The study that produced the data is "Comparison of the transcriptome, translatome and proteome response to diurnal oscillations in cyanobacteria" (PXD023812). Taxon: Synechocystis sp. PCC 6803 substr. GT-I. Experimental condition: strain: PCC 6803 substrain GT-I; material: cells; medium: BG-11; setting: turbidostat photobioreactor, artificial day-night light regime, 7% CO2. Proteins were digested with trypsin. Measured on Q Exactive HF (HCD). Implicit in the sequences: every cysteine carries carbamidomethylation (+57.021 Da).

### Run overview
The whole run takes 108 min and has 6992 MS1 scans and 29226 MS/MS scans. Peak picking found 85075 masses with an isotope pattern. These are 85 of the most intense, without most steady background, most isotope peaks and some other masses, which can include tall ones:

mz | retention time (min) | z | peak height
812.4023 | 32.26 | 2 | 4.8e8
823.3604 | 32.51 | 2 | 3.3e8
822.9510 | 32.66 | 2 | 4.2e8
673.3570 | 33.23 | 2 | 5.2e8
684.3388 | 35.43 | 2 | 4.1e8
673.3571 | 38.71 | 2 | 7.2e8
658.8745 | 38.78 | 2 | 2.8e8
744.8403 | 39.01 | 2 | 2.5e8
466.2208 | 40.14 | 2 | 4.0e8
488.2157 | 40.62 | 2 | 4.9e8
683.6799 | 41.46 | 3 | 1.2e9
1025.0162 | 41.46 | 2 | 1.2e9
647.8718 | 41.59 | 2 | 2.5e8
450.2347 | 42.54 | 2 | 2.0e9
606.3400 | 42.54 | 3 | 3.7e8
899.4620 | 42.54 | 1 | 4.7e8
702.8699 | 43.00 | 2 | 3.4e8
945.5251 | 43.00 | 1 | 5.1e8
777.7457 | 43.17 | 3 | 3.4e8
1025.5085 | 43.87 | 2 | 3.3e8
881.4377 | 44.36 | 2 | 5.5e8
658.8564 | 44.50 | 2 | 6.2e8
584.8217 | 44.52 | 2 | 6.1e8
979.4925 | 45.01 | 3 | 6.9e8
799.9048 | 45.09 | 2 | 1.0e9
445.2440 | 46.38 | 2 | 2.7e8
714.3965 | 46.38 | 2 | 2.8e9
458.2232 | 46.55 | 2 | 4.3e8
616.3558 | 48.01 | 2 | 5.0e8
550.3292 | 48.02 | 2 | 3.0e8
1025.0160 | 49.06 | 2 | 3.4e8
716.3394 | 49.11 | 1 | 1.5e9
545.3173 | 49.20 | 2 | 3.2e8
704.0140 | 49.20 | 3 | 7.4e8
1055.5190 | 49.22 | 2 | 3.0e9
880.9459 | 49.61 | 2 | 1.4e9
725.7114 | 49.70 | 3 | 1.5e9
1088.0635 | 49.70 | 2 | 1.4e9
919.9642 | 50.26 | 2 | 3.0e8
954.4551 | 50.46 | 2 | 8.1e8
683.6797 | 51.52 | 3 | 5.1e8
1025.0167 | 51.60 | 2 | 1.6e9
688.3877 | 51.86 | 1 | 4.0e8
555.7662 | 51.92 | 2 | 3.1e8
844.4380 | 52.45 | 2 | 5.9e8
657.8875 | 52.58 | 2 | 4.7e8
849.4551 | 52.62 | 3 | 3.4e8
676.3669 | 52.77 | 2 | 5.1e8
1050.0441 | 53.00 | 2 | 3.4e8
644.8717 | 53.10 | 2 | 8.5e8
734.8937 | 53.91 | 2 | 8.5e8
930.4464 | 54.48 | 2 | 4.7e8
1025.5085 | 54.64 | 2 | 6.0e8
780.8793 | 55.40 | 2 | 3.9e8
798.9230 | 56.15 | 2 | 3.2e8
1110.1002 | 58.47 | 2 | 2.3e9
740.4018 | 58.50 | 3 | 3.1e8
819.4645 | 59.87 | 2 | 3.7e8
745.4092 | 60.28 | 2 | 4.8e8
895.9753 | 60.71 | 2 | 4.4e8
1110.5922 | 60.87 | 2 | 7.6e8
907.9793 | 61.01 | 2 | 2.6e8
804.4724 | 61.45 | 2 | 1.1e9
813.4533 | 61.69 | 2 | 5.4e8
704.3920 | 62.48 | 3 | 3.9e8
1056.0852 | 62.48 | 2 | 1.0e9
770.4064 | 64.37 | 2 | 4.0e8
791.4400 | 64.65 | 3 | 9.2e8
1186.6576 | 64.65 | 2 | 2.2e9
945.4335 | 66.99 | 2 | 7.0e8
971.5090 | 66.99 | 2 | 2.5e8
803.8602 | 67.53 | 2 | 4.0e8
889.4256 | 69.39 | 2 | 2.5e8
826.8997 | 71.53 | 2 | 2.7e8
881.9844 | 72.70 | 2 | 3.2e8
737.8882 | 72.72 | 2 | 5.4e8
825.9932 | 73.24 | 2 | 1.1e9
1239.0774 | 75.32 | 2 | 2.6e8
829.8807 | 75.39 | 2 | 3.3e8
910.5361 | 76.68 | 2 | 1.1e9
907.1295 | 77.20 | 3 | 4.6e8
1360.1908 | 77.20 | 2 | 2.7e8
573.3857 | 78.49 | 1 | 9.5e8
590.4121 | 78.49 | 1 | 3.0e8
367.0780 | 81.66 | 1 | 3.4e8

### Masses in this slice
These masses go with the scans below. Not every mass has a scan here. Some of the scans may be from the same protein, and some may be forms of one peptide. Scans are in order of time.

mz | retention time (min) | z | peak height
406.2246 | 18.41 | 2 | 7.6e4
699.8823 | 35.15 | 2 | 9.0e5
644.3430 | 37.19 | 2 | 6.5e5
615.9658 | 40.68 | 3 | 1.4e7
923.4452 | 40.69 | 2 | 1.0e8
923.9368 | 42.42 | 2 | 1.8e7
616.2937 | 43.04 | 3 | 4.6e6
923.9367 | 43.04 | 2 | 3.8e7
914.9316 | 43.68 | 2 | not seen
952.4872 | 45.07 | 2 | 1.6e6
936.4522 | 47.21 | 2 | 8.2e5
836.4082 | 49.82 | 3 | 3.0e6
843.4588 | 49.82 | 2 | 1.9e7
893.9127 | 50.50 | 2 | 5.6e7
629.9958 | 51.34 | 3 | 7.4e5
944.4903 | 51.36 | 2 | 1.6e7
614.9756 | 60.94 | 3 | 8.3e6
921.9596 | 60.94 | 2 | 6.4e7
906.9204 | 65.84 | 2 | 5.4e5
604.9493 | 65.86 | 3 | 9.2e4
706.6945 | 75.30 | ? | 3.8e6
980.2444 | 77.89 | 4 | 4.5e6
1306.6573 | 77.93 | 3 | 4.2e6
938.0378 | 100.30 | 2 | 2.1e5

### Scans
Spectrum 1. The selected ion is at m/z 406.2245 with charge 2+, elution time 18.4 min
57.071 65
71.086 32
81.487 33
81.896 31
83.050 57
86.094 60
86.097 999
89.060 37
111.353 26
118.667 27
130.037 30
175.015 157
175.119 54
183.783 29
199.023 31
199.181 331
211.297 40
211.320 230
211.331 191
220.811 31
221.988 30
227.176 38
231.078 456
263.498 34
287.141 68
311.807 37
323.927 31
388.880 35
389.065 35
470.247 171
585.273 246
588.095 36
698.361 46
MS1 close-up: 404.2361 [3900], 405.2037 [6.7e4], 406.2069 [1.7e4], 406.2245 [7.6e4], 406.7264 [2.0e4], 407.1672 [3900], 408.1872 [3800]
Identified fragments:
ion	m/z
imm L/I	86.10
a2	199.18
y5	585.27
y4	470.25
y1	175.12
y6	698.36
b2	227.18
Putative IDs:
* ILDASHR (probable)
Protein: Glyceraldehyde-3-phosphate dehydrogenase 2 (gap2, P80505)

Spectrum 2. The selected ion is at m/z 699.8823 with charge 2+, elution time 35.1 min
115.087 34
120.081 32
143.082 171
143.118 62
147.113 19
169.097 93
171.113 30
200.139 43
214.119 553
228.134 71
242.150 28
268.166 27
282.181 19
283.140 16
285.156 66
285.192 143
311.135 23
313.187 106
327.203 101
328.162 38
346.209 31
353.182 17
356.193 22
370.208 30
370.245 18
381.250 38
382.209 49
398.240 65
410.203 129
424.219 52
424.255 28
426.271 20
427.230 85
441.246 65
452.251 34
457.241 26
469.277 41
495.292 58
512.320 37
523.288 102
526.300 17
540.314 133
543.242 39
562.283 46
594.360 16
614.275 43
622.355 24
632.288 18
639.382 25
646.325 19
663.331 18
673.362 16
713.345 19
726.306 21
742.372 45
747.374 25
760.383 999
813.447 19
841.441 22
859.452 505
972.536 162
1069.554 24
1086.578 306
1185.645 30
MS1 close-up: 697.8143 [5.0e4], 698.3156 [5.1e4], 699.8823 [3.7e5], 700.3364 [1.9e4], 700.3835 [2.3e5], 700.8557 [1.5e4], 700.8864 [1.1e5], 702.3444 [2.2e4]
Identified fragments:
ion	m/z
y8	760.38
b3	214.12
y9	859.45
y11	1086.58
b2	143.08
y10	972.54
a4	285.19
b6	540.31
b5-NH3	410.20
b4	313.19
b6-NH3	523.29
int(VNI)	327.20
b5	427.23
int(NI)	228.13
int(AVN)	285.16
int(AVNI)	398.24
int(AV-CO)	143.12
y6	562.28
y8-H2O	742.37
y2-H2O	200.14
int(PTST(fo)GA)	543.24
a6	512.32
a2	115.09
y4	346.21
int(AV)	171.11
y12	1185.65
int(AAV)	242.15
int(NIVP)	424.26
y5-H2O	457.24
b7	639.38
b7-NH3	622.36
y11-NH3	1069.55
y9-H2O	841.44
int(AAVN)	356.19
int(VNIV)	426.27
y1	147.11
y7	663.33
Putative IDs:
* AAAVNIVPTST(fo)GAAK (likely)
* AAAVNIVPTS(fo)TGAAK (unlikely)
Localization is not certain.
Protein: Glyceraldehyde-3-phosphate dehydrogenase 2 (gap2, P80505)

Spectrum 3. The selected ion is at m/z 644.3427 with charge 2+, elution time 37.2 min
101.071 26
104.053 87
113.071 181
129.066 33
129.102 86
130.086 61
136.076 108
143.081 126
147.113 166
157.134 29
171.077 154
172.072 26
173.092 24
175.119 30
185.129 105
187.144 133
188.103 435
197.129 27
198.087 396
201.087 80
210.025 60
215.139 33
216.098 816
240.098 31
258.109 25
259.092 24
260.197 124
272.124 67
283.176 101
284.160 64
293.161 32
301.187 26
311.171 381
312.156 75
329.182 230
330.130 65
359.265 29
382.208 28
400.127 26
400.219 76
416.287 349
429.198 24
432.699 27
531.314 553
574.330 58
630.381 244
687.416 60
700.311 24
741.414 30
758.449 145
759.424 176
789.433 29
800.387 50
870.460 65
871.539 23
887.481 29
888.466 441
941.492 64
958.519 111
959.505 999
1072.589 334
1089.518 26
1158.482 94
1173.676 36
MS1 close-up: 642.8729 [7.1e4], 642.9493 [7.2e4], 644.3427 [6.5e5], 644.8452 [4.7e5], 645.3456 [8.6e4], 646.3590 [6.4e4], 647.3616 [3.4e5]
Identified fragments:
ion	m/z
y9	959.51
b2	216.10
y5	531.31
y8	888.47
a2	188.10
b2-H2O	198.09
b3-H2O	311.17
y4	416.29
y10	1072.59
y6	630.38
b3	329.18
y7	759.42
y1	147.11
int(TI-CO)	187.14
y2	260.20
int(IA)	185.13
y1-H2O	129.10
int(AE)	201.09
b4	400.22
b3-NH3	312.16
int(VN(deam)G)	272.12
int(AEQ(deam))	330.13
y8-H2O	870.46
y9-H2O	941.49
y1-NH3	130.09
int(TI)	215.14
y3	359.27
int(IA-CO)	157.13
b4-H2O	382.21
int(TI-H2O)	197.13
a3	301.19
int(EQ(deam))	259.09
int(AEQ(deam)V)	429.20
int(AE-CO)	173.09
Putative IDs:
* NTIAEQ(deam)VN(deam)GVLK (confident)
Protein: Glyceraldehyde-3-phosphate dehydrogenase 2 (gap2, P80505)

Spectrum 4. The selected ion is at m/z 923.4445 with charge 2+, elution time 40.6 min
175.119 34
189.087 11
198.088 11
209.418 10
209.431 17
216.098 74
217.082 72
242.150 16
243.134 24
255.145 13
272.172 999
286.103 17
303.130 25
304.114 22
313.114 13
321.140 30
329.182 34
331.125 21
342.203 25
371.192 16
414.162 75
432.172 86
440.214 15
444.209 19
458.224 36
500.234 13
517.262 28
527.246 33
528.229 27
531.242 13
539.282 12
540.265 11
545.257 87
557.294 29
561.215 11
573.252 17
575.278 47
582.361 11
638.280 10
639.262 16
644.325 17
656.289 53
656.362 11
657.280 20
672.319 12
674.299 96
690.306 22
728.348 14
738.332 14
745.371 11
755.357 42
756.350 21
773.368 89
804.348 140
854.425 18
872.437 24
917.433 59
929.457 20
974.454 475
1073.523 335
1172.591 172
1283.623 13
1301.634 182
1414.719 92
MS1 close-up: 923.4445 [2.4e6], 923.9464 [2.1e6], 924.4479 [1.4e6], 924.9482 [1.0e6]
Identified fragments:
ion	m/z
y2	272.17
y9	974.45
y10	1073.52
y12	1301.63
y11	1172.59
y7	804.35
b6	674.30
y13	1414.72
b7	773.37
b5	545.26
b4	432.17
b4-H2O	414.16
int(SQ)	216.10
b2	217.08
y8	917.43
b6-H2O	656.29
y5	575.28
b7-H2O	755.36
int(SQLE)	458.22
int(SQL)	329.18
y1	175.12
b5-H2O	527.25
a5	517.26
b5-NH3	528.23
int(LEV)	342.20
int(LE)	243.13
b8	872.44
y6	690.31
b3	304.11
int(DSQ)	331.13
b9	929.46
int(DSQL)	444.21
b8-H2O	854.43
b3-H2O	286.10
int(QLE)	371.19
int(QL)	242.15
int(DSQ-H2O)	313.11
y2-NH3	255.15
y12-H2O	1283.62
a2	189.09
int(SQ-H2O)	198.09
a7	745.37
Putative IDs:
* TDSQLEVVGINDTSDPR (confident)
Protein: Glyceraldehyde-3-phosphate dehydrogenase 2 (gap2, P80505)

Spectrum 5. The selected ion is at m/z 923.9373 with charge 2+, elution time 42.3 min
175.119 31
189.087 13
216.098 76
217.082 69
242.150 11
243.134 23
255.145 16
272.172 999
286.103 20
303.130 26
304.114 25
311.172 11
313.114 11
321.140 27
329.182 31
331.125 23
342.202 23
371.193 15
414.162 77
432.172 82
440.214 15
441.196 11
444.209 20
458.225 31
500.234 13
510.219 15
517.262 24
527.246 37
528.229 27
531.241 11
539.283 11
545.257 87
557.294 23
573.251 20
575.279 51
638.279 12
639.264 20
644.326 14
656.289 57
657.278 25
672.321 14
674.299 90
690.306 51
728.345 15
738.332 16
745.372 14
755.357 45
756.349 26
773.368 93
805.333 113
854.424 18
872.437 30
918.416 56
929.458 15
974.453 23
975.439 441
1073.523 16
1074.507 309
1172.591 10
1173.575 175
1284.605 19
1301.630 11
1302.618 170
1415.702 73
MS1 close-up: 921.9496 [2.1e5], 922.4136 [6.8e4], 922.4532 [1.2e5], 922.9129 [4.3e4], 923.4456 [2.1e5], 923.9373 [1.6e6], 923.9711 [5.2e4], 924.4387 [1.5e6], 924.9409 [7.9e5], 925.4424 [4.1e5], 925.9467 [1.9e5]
Compared with scan 4, this peptide measures about 0.99 Da heavier. The peaks in common include that scan's b6, b7, b8, b9, y1, y2, y5 and y6. Moved by the same mass: that scan's y7 to 805.33, y8 to 918.42, y9 to 975.44, y10 to 1074.51, y11 to 1173.58.
Identified fragments:
ion	m/z
y2	272.17
y9	975.44
y10	1074.51
y11	1173.58
y12	1302.62
y7	805.33
b7	773.37
b6	674.30
b5	545.26
b4	432.17
b4-H2O	414.16
int(SQ)	216.10
y13	1415.70
b2	217.08
b6-H2O	656.29
y8	918.42
y5	575.28
y6	690.31
b7-H2O	755.36
b5-H2O	527.25
int(SQLE)	458.23
int(SQL)	329.18
y1	175.12
b8	872.44
b5-NH3	528.23
b7-NH3	756.35
b6-NH3	657.28
b3	304.11
a5	517.26
int(LE)	243.13
int(LEV)	342.20
int(DSQ)	331.13
b3-H2O	286.10
int(DSQL)	444.21
y12-H2O	1284.61
b8-H2O	854.42
y2-NH3	255.15
b9	929.46
int(QLE)	371.19
a7	745.37
a2	189.09
int(SQL-H2O)	311.17
int(DSQ-H2O)	313.11
int(QL)	242.15
Putative IDs:
* TDSQLEVVGIN(deam)DTSDPR (confident)
Protein: Glyceraldehyde-3-phosphate dehydrogenase 2 (gap2, P80505)

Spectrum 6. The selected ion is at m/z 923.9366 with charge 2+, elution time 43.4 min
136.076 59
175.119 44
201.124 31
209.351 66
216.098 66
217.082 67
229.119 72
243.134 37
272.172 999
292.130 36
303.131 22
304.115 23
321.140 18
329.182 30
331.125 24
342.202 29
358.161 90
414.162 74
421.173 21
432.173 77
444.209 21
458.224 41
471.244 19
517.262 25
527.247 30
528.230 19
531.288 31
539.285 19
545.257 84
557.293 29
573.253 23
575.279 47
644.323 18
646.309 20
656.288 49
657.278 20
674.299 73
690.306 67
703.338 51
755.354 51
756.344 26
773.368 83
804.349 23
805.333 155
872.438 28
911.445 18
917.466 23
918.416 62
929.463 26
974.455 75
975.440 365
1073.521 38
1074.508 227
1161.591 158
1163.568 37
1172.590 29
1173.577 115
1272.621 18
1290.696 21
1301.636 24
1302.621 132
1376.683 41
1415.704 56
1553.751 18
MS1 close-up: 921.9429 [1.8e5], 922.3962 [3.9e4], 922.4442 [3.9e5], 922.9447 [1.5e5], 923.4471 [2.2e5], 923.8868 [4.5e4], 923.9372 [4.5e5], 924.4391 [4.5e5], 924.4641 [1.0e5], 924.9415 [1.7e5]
Same precursor as scan 5. The peaks in common include that scan's y6, y7, y8, y9, y10, y11, y12 and y13.
Identified fragments:
ion	m/z
y2	272.17
y9	975.44
y10	1074.51
y7	805.33
y12	1302.62
y11	1173.58
b5	545.26
b7	773.37
b4	432.17
b4-H2O	414.16
b6	674.30
int(EV)	229.12
y6	690.31
b2	217.08
int(SQ)	216.10
y8	918.42
y13	1415.70
b7-H2O	755.35
b6-H2O	656.29
y5	575.28
y1	175.12
int(SQLE)	458.22
int(LE)	243.13
int(EV-CO)	201.12
int(SQL)	329.18
b5-H2O	527.25
int(LEV)	342.20
b8	872.44
b7-NH3	756.34
b9	929.46
a5	517.26
int(DSQ)	331.13
b3	304.12
int(DSQL)	444.21
a6	646.31
b6-NH3	657.28
b5-NH3	528.23
b9-H2O	911.45
Putative IDs:
* TDSQLEVVGIN(deam)DTSDPR (confident)
Protein: Glyceraldehyde-3-phosphate dehydrogenase 2 (gap2, P80505)

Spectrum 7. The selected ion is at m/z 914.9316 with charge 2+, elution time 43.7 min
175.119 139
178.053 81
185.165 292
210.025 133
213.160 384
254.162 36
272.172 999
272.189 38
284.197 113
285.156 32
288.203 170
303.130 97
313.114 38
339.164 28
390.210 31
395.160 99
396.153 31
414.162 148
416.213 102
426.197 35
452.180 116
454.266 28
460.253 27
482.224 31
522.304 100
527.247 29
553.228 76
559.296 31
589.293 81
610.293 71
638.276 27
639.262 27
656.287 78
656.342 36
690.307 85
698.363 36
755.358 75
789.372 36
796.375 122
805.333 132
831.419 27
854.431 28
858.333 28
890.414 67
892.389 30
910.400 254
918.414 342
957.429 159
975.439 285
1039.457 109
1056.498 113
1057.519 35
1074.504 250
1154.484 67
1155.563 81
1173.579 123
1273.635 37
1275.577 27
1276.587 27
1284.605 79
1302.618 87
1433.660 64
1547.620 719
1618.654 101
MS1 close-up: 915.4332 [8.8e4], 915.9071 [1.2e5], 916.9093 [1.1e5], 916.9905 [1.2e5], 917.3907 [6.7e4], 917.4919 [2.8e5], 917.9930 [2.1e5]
Identified fragments:
ion	m/z
y2	272.17
y9	957.43
b4-H2O	414.16
y1	175.12
y10	1056.50
y6	690.31
y11	1155.56
y12	1284.61
b6-H2O	656.29
b7-H2O	755.36
y2-H2O	254.16
b5-H2O	527.25
b8-H2O	854.43
Putative IDs:
* TDSQLEVVGIN(-nh3)DTSDPR (possible)
Protein: Glyceraldehyde-3-phosphate dehydrogenase 2 (gap2, P80505), if the peptide is right

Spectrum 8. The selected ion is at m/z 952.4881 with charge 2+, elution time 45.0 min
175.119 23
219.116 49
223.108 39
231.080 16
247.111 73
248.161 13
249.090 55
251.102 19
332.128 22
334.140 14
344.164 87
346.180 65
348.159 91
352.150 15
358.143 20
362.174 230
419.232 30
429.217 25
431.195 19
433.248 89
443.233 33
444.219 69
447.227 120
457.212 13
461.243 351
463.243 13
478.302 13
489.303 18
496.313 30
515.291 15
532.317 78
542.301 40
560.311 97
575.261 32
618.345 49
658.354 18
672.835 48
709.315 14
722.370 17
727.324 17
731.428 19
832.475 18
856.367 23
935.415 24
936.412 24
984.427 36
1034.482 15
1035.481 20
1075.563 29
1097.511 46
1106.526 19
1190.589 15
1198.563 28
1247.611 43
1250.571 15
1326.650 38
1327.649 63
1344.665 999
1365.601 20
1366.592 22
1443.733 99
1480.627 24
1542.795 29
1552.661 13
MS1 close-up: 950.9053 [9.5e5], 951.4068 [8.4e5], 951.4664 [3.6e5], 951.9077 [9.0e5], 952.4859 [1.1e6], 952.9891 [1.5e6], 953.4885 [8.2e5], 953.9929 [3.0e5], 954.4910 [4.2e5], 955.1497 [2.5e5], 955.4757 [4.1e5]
Identified fragments:
ion	m/z
y12	1344.67
b4	461.24
b3	362.17
int(TM(ox)VV)	447.23
y13	1443.73
b5	560.31
int(TM(ox)V)	348.16
a4	433.25
b3-H2O	344.16
a5	532.32
int(M(ox)V)	247.11
int(M(ox)VV)	346.18
y12-NH3	1327.65
int(TM(ox))	249.09
int(M(ox)V-CO)	219.12
y5	618.35
y12++	672.84
y11	1247.61
b5-H2O	542.30
y12-H2O	1326.65
b4-H2O	443.23
b5-CH4SO	496.31
y14	1542.80
y9	1075.56
y6	731.43
y7	832.48
y4	489.30
y13++	722.37
int(TM(ox)-H2O)	231.08
y10	1190.59
y2	248.16
Putative IDs:
* ITM(ox)VVPGDENTIEQLTK (confident)
Protein: Acetolactate synthase small subunit (ilvH, Q55141)

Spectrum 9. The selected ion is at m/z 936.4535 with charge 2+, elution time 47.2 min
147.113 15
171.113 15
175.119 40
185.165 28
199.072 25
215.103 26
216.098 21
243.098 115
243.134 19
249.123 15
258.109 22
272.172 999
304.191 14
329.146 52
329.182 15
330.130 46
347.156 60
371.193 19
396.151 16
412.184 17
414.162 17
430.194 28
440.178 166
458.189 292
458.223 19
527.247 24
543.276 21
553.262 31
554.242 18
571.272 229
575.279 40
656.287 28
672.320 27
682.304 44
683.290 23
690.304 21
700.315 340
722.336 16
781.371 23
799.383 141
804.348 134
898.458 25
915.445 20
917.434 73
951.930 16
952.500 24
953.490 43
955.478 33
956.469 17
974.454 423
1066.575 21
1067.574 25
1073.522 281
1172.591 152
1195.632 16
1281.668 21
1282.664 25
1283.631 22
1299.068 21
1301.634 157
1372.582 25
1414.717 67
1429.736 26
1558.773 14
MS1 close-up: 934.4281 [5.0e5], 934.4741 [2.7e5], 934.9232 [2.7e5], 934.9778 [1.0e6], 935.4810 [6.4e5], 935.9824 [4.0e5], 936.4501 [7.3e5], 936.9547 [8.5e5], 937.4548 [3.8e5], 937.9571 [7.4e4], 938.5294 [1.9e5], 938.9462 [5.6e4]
Compared with scan 4, the neutral mass is about 26.02 Da heavier. Shared peaks include that scan's y6, y7, y8, y9, y10, y11, y12 and y13. Moved by the same mass: scan 4's b2 to 243.10, b3 to 330.13, b4 to 458.19, b5 to 571.27, b6 to 700.32.
Identified fragments:
ion	m/z
y2	272.17
y9	974.45
b6	700.32
b4	458.19
y10	1073.52
b5	571.27
b4-H2O	440.18
y12	1301.63
y11	1172.59
b7	799.38
y7	804.35
b2	243.10
y8	917.43
y13	1414.72
b3	330.13
b6-H2O	682.30
y1	175.12
y5	575.28
b9	955.48
b5-H2O	553.26
a4	430.19
a6	672.32
a2	215.10
b8	898.46
b6-NH3	683.29
b7-H2O	781.37
y12-H2O	1283.63
a5	543.28
int(SQ)	216.10
y6	690.30
int(LE)	243.13
int(QLE)	371.19
int(SQLE)	458.22
b5-NH3	554.24
int(GI)	171.11
int(SQL)	329.18
Putative IDs:
* (+26)-TDSQLEVVGINDTSDPR (likely)
Protein: Glyceraldehyde-3-phosphate dehydrogenase 2 (gap2, P80505), if the peptide is right

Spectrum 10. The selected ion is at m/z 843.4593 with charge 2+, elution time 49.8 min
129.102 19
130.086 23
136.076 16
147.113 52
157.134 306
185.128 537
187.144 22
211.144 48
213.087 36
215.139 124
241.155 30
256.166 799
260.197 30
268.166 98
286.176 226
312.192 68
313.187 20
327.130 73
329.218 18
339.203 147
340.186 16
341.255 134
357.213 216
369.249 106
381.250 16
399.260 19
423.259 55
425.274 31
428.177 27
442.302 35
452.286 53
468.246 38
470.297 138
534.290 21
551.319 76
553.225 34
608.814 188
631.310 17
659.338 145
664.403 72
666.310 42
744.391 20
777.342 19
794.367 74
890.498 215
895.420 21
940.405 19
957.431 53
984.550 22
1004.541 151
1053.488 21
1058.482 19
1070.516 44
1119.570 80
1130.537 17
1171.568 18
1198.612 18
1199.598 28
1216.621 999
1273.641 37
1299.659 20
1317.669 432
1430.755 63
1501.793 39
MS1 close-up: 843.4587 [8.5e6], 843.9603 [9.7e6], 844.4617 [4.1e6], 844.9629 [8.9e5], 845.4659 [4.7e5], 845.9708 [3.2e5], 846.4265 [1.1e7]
Identified fragments:
ion	m/z
y10	1216.62
b3	256.17
b2	185.13
y11	1317.67
a2	157.13
int(AIT)	286.18
y7	890.50
y10++	608.81
y8	1004.54
y11++	659.34
b5	470.30
a4	341.26
int(IT)	215.14
b4	369.25
int(AIT-H2O)	268.17
y9	1119.57
y4	551.32
int(PDN)	327.13
y5	664.40
int(ITP)	312.19
y12	1430.76
y3	423.26
b5-H2O	452.29
y1	147.11
int(PDNPEL)	666.31
y13	1501.79
int(PELQ)	468.25
int(PD)	213.09
a5	442.30
int(PDNPE)	553.23
y2	260.20
y10-NH3	1199.60
int(TPDN)	428.18
y1-NH3	130.09
int(IT-CO)	187.14
y4-NH3	534.29
y11-H2O	1299.66
int(PELQYL)	744.39
y1-H2O	129.10
int(LAIT)	399.26
y10-H2O	1198.61
int(PELQY)	631.31
imm Y	136.08
int(PEL)	340.19
Putative IDs:
* ALAITPDNPELQYLK (confident)
Protein: Sll0314 protein (sll0314, Q55648)

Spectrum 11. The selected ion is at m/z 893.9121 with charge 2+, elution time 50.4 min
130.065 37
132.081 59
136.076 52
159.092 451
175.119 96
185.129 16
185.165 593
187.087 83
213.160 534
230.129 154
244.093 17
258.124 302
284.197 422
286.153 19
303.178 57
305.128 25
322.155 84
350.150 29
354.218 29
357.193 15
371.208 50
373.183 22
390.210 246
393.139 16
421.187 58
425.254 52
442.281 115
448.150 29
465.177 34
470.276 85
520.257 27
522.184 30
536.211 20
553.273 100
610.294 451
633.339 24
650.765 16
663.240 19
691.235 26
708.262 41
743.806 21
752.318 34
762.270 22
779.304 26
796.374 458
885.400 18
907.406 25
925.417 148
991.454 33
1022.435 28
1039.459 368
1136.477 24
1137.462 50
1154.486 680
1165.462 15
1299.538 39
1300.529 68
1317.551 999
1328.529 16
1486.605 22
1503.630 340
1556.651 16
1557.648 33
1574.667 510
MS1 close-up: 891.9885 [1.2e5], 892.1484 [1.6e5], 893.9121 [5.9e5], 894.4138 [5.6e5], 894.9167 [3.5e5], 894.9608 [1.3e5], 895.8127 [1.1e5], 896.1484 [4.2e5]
Identified fragments:
ion	m/z
y10	1317.55
y9	1154.49
a2	185.17
b2	213.16
y12	1574.67
y6	796.37
imm W	159.09
y5	610.29
b3	284.20
y8	1039.46
y11	1503.63
int(AW)	258.12
y3	390.21
int(AW-CO)	230.13
y7	925.42
a4	442.28
y4	553.27
y1	175.12
b4	470.28
int(WY-CO)	322.16
y10-NH3	1300.53
int(AWY)	421.19
y2	303.18
imm Y	136.08
y9-NH3	1137.46
int(IAW)	371.21
y10-H2O	1299.54
y11++	752.32
int(WYD)	465.18
b8	991.45
y12-NH3	1557.65
int(YDNE)	522.18
int(WY)	350.15
y8-NH3	1022.44
y7-H2O	907.41
b5	633.34
y9-H2O	1136.48
y3-NH3	373.18
y11-NH3	1486.61
y11-NH3++	743.81
int(AWYD)	536.21
y2-NH3	286.15
p-NH3++	885.40
int(NE)	244.09
int(IA)	185.13
y10-NH3++	650.77
int(YDN)	393.14
y12-H2O	1556.65
Putative IDs:
* VIAWYDNEWGYSQR (confident)
Protein: Glyceraldehyde-3-phosphate dehydrogenase 2 (gap2, P80505)

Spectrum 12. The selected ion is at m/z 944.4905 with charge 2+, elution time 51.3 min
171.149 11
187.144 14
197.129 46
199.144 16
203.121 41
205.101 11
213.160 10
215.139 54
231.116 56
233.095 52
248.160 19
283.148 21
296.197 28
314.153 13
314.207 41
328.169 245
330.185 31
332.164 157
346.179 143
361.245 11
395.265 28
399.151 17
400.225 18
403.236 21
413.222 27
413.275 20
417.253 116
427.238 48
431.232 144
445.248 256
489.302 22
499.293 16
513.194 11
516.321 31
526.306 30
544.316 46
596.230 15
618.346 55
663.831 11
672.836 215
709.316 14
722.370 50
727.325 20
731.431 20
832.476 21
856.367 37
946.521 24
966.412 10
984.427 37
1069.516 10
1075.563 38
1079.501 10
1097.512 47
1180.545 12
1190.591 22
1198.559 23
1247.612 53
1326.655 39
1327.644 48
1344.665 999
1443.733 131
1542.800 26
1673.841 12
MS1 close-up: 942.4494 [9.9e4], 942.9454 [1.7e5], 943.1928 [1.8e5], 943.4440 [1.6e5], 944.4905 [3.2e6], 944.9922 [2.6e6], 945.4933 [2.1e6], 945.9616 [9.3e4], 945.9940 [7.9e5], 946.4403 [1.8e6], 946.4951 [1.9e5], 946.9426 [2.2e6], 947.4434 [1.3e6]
Compared with scan 8, this peptide measures about 16.00 Da lighter. The peaks in common include that scan's y9, y10, y11, y12, y12++, y13, y13++ and y14. Moved by the same mass: scan 8's b3 to 346.18, b4 to 445.25, b5 to 544.32.
Identified fragments:
ion	m/z
y12	1344.67
b4	445.25
b3-H2O	328.17
y12++	672.84
int(TMV)	332.16
int(TMVV)	431.23
b3	346.18
y13	1443.73
a4	417.25
int(MV)	231.12
y5	618.35
b2	215.14
y11	1247.61
int(TM)	233.10
y13++	722.37
y12-NH3	1327.64
b4-H2O	427.24
b5	544.32
b2-H2O	197.13
int(MV-CO)	203.12
y12-H2O	1326.66
y9	1075.56
int(MVV)	330.19
a5	516.32
b5-H2O	526.31
int(VVP)	296.20
y14	1542.80
y8	946.52
y10	1190.59
y4	489.30
y7	832.48
y6	731.43
y2	248.16
int(PGDE)	399.15
int(VV)	199.14
a2	187.14
int(TMV-H2O)	314.15
y15	1673.84
int(TM-CO)	205.10
y3	361.25
y12-H2O++	663.83
int(PGDEN)	513.19
int(VV-CO)	171.15
Putative IDs:
* ITMVVPGDENTIEQLTK (confident)
Protein: Acetolactate synthase small subunit (ilvH, Q55141)

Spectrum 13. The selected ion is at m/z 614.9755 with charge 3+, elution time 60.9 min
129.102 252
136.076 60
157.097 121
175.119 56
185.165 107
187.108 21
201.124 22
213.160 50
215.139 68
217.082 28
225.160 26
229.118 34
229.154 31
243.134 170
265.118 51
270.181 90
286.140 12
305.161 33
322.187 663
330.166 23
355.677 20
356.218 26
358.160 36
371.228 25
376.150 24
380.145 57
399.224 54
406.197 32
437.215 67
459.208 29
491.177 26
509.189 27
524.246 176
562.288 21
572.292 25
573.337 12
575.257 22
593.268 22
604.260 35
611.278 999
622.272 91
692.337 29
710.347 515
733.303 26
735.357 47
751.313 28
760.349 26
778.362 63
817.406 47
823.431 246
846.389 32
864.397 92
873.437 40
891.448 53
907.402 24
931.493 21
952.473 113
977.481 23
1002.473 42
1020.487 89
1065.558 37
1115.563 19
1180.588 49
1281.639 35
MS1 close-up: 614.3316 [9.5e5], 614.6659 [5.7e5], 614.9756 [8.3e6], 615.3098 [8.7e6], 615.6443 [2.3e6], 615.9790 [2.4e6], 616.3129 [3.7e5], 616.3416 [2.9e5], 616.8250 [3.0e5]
Identified fragments:
ion	m/z
y5	611.28
y2	322.19
y6	710.35
a2	129.10
y7	823.43
y4	524.25
int(LE)	243.13
b2	157.10
y8	952.47
int(VL-CO)	185.17
b3	270.18
b9	1020.49
int(LE-CO)	215.14
y3	437.22
b7	778.36
imm Y	136.08
int(YTD)	380.15
y1	175.12
b4	399.22
b8	891.45
int(YT)	265.12
int(VL)	213.16
y10	1180.59
b9-H2O	1002.47
b8-H2O	873.44
y9	1065.56
int(DLE)	358.16
y11	1281.64
int(DL)	229.12
y2-NH3	305.16
int(LEY)	406.20
y6-H2O	692.34
int(TDLE)	459.21
int(TD)	217.08
int(EYTD)	509.19
int(LEL)	356.22
b7-H2O	760.35
a4	371.23
int(TDL)	330.17
y5-H2O	593.27
int(DL-CO)	201.12
int(VS)	187.11
b5	562.29
y6++	355.68
b10-H2O	1115.56
Putative IDs:
* GVLEYTDLELVSSDFR (confident)
Protein: Glyceraldehyde-3-phosphate dehydrogenase 2 (gap2, P80505)

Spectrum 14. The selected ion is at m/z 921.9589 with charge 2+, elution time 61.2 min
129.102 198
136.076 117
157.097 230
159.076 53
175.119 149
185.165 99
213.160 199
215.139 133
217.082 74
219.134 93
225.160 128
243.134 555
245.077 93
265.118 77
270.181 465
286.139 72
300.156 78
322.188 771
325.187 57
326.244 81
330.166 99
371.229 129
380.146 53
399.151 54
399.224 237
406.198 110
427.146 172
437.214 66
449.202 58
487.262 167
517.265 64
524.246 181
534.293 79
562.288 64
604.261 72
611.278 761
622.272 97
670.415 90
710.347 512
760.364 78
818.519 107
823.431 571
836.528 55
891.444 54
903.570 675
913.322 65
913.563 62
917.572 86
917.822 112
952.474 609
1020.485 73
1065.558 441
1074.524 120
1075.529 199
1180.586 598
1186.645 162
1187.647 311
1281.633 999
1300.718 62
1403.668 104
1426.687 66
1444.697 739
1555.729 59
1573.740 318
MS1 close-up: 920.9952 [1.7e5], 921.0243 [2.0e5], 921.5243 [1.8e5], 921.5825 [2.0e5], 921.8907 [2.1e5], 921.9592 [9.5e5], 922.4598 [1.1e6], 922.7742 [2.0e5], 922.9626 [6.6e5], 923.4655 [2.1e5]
Same neutral mass as scan 13, in a different charge state and at about the same time. Recurring here: scan 13's y4, y5, y6, y7, y8, y9, y10 and y11.
Identified fragments:
ion	m/z
y11	1281.63
y2	322.19
y5	611.28
y12	1444.70
y8	952.47
y10	1180.59
y7	823.43
int(LE)	243.13
y6	710.35
b3	270.18
y9	1065.56
y13	1573.74
b4	399.22
b2	157.10
int(VL)	213.16
a2	129.10
y4	524.25
y1	175.12
int(LE-CO)	215.14
a4	371.23
imm Y	136.08
int(LEY)	406.20
int(TDL)	330.17
int(VL-CO)	185.17
a5	534.29
int(YT)	265.12
int(TD)	217.08
b9	1020.49
y12-H2O	1426.69
y3	437.21
b5	562.29
y13-H2O	1555.73
b8	891.44
int(YTD)	380.15
Putative IDs:
* GVLEYTDLELVSSDFR (confident)
Protein: Glyceraldehyde-3-phosphate dehydrogenase 2 (gap2, P80505)

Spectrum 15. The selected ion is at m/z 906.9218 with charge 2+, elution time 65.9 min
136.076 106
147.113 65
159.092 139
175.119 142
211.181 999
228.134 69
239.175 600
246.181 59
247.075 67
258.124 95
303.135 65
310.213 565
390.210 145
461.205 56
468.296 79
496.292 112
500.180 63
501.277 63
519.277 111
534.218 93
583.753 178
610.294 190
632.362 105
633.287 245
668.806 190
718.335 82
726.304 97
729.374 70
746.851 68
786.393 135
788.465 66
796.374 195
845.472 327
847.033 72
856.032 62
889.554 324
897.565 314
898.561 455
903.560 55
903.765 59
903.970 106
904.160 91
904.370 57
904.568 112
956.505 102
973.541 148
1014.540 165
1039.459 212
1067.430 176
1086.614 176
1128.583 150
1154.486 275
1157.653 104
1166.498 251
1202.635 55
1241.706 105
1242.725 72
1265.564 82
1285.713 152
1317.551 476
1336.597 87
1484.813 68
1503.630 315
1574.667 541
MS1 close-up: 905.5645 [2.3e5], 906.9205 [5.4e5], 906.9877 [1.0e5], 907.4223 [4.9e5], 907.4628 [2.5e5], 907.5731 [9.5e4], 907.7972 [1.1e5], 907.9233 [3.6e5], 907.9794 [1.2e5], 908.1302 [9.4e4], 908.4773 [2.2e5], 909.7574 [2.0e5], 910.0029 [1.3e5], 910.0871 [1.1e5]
Relative to scan 11, the neutral mass is about 26.02 Da heavier. Recurring here: that scan's y3, y5, y6, y8, y9, y10, y11 and y12. Shifted by that mass: that scan's b2 to 239.18, b3 to 310.21, b4 to 496.29.
Identified fragments:
ion	m/z
a2	211.18
b2	239.18
b3	310.21
y12	1574.67
y10	1317.55
y11	1503.63
y9	1154.49
y8	1039.46
y6	796.37
y5	610.29
y3	390.21
y1	175.12
imm W	159.09
b4	496.29
imm Y	136.08
int(AW)	258.12
a4	468.30
Putative IDs:
* (+26)-VIAWYDNEWGYSQR (probable)
Protein: Glyceraldehyde-3-phosphate dehydrogenase 2 (gap2, P80505)

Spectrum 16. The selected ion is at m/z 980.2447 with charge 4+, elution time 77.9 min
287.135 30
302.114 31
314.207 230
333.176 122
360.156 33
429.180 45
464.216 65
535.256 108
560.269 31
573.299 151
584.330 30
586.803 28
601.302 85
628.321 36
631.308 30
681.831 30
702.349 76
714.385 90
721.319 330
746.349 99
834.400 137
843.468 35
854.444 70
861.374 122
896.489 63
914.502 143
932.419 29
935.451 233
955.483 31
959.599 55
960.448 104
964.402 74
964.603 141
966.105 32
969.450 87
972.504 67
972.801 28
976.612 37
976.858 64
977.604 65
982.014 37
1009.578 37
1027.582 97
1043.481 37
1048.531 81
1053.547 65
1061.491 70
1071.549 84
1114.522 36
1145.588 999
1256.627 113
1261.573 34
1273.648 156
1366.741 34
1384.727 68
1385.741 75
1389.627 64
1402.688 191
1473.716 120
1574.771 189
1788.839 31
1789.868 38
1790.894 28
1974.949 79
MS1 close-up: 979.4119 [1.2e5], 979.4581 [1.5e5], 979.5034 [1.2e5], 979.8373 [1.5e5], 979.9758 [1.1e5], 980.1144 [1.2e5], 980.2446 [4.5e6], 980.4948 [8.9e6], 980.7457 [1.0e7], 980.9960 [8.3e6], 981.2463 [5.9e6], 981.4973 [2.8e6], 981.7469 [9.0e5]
Identified fragments:
ion	m/z
y11	1145.59
y7	721.32
y9	935.45
b3	314.21
y13	1402.69
y15	1574.77
y12	1273.65
y11++	573.30
b9	914.50
y8	834.40
y3	333.18
y14	1473.72
y12-NH3	1256.63
y5	535.26
int(PDFSLW)	746.35
b10	1027.58
int(PSTMLA)	601.30
y10	1048.53
y18	1974.95
y4	464.22
b9-H2O	896.49
b10-H2O	1009.58
y12-H2O++	628.32
b8	843.47
b14-H2O	1366.74
int(PDF)	360.16
int(WD)	302.11
int(PDFSL)	560.27
y36++++	955.48
int(GTQ)	287.14
Putative IDs:
* VLTPSTMLALGTQAPDFSLWDVTAEQPLTLGEAMGEK (confident)
Protein: Sll1289 protein (sll1289, P73178)

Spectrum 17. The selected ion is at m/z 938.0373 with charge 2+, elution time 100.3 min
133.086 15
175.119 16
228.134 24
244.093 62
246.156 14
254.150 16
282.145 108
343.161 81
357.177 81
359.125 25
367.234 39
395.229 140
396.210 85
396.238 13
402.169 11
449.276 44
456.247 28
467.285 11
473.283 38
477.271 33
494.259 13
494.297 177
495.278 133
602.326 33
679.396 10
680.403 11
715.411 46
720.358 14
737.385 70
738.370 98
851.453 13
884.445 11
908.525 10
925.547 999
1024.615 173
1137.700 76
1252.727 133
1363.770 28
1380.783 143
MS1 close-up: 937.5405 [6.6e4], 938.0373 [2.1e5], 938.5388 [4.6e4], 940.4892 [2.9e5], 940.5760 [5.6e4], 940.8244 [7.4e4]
Identified fragments: none made
Putative IDs: no reliable match

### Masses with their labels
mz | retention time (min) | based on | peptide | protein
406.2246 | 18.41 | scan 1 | ILDASHR | gap2
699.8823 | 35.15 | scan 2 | AAAVNIVPTST(fo)GAAK (site uncertain) | gap2
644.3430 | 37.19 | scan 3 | NTIAEQ(deam)VN(deam)GVLK | gap2
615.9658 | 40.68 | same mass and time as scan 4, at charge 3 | TDSQLEVVGINDTSDPR | gap2
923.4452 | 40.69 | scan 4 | TDSQLEVVGINDTSDPR | gap2
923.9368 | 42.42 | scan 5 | TDSQLEVVGIN(deam)DTSDPR | gap2
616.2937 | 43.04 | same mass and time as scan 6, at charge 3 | TDSQLEVVGIN(deam)DTSDPR | gap2
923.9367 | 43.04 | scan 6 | TDSQLEVVGIN(deam)DTSDPR | gap2
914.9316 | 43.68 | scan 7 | TDSQLEVVGIN(-nh3)DTSDPR (only a guess) | gap2, if the peptide is right
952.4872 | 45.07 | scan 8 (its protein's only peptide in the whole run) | ITM(ox)VVPGDENTIEQLTK | ilvH (rests on one peptide)
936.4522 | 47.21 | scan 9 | (+26)-TDSQLEVVGINDTSDPR (uncertain) | gap2, if the peptide is right
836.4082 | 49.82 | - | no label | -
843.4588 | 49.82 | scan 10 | ALAITPDNPELQYLK | Sll0314 protein (Q55648)
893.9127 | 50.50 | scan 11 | VIAWYDNEWGYSQR | gap2
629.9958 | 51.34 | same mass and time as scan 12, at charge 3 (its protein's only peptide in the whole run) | ITMVVPGDENTIEQLTK | ilvH (rests on one peptide)
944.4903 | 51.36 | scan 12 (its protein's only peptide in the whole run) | ITMVVPGDENTIEQLTK | ilvH (rests on one peptide)
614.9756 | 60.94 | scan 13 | GVLEYTDLELVSSDFR | gap2
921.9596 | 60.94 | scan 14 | GVLEYTDLELVSSDFR | gap2
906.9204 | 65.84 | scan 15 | (+26)-VIAWYDNEWGYSQR | gap2
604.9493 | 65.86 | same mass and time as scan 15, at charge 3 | (+26)-VIAWYDNEWGYSQR | gap2
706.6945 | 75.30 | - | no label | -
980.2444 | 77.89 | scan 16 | VLTPSTMLALGTQAPDFSLWDVTAEQPLTLGEAMGEK | Sll1289 protein (P73178)
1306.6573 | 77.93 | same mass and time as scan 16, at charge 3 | VLTPSTMLALGTQAPDFSLWDVTAEQPLTLGEAMGEK | Sll1289 protein (P73178)
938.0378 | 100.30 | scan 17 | no label | -

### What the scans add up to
- Scans 1, 2, 3, 4, 5, 6, 11, 13, 14 and 15: 6 peptides of Glyceraldehyde-3-phosphate dehydrogenase 2 (gap2, P80505). These scans cover residues 24-40, 189-195, 202-216, 253-264, 273-288 and 311-324 of its 337 residues. Scans 7 and 9 may belong here too.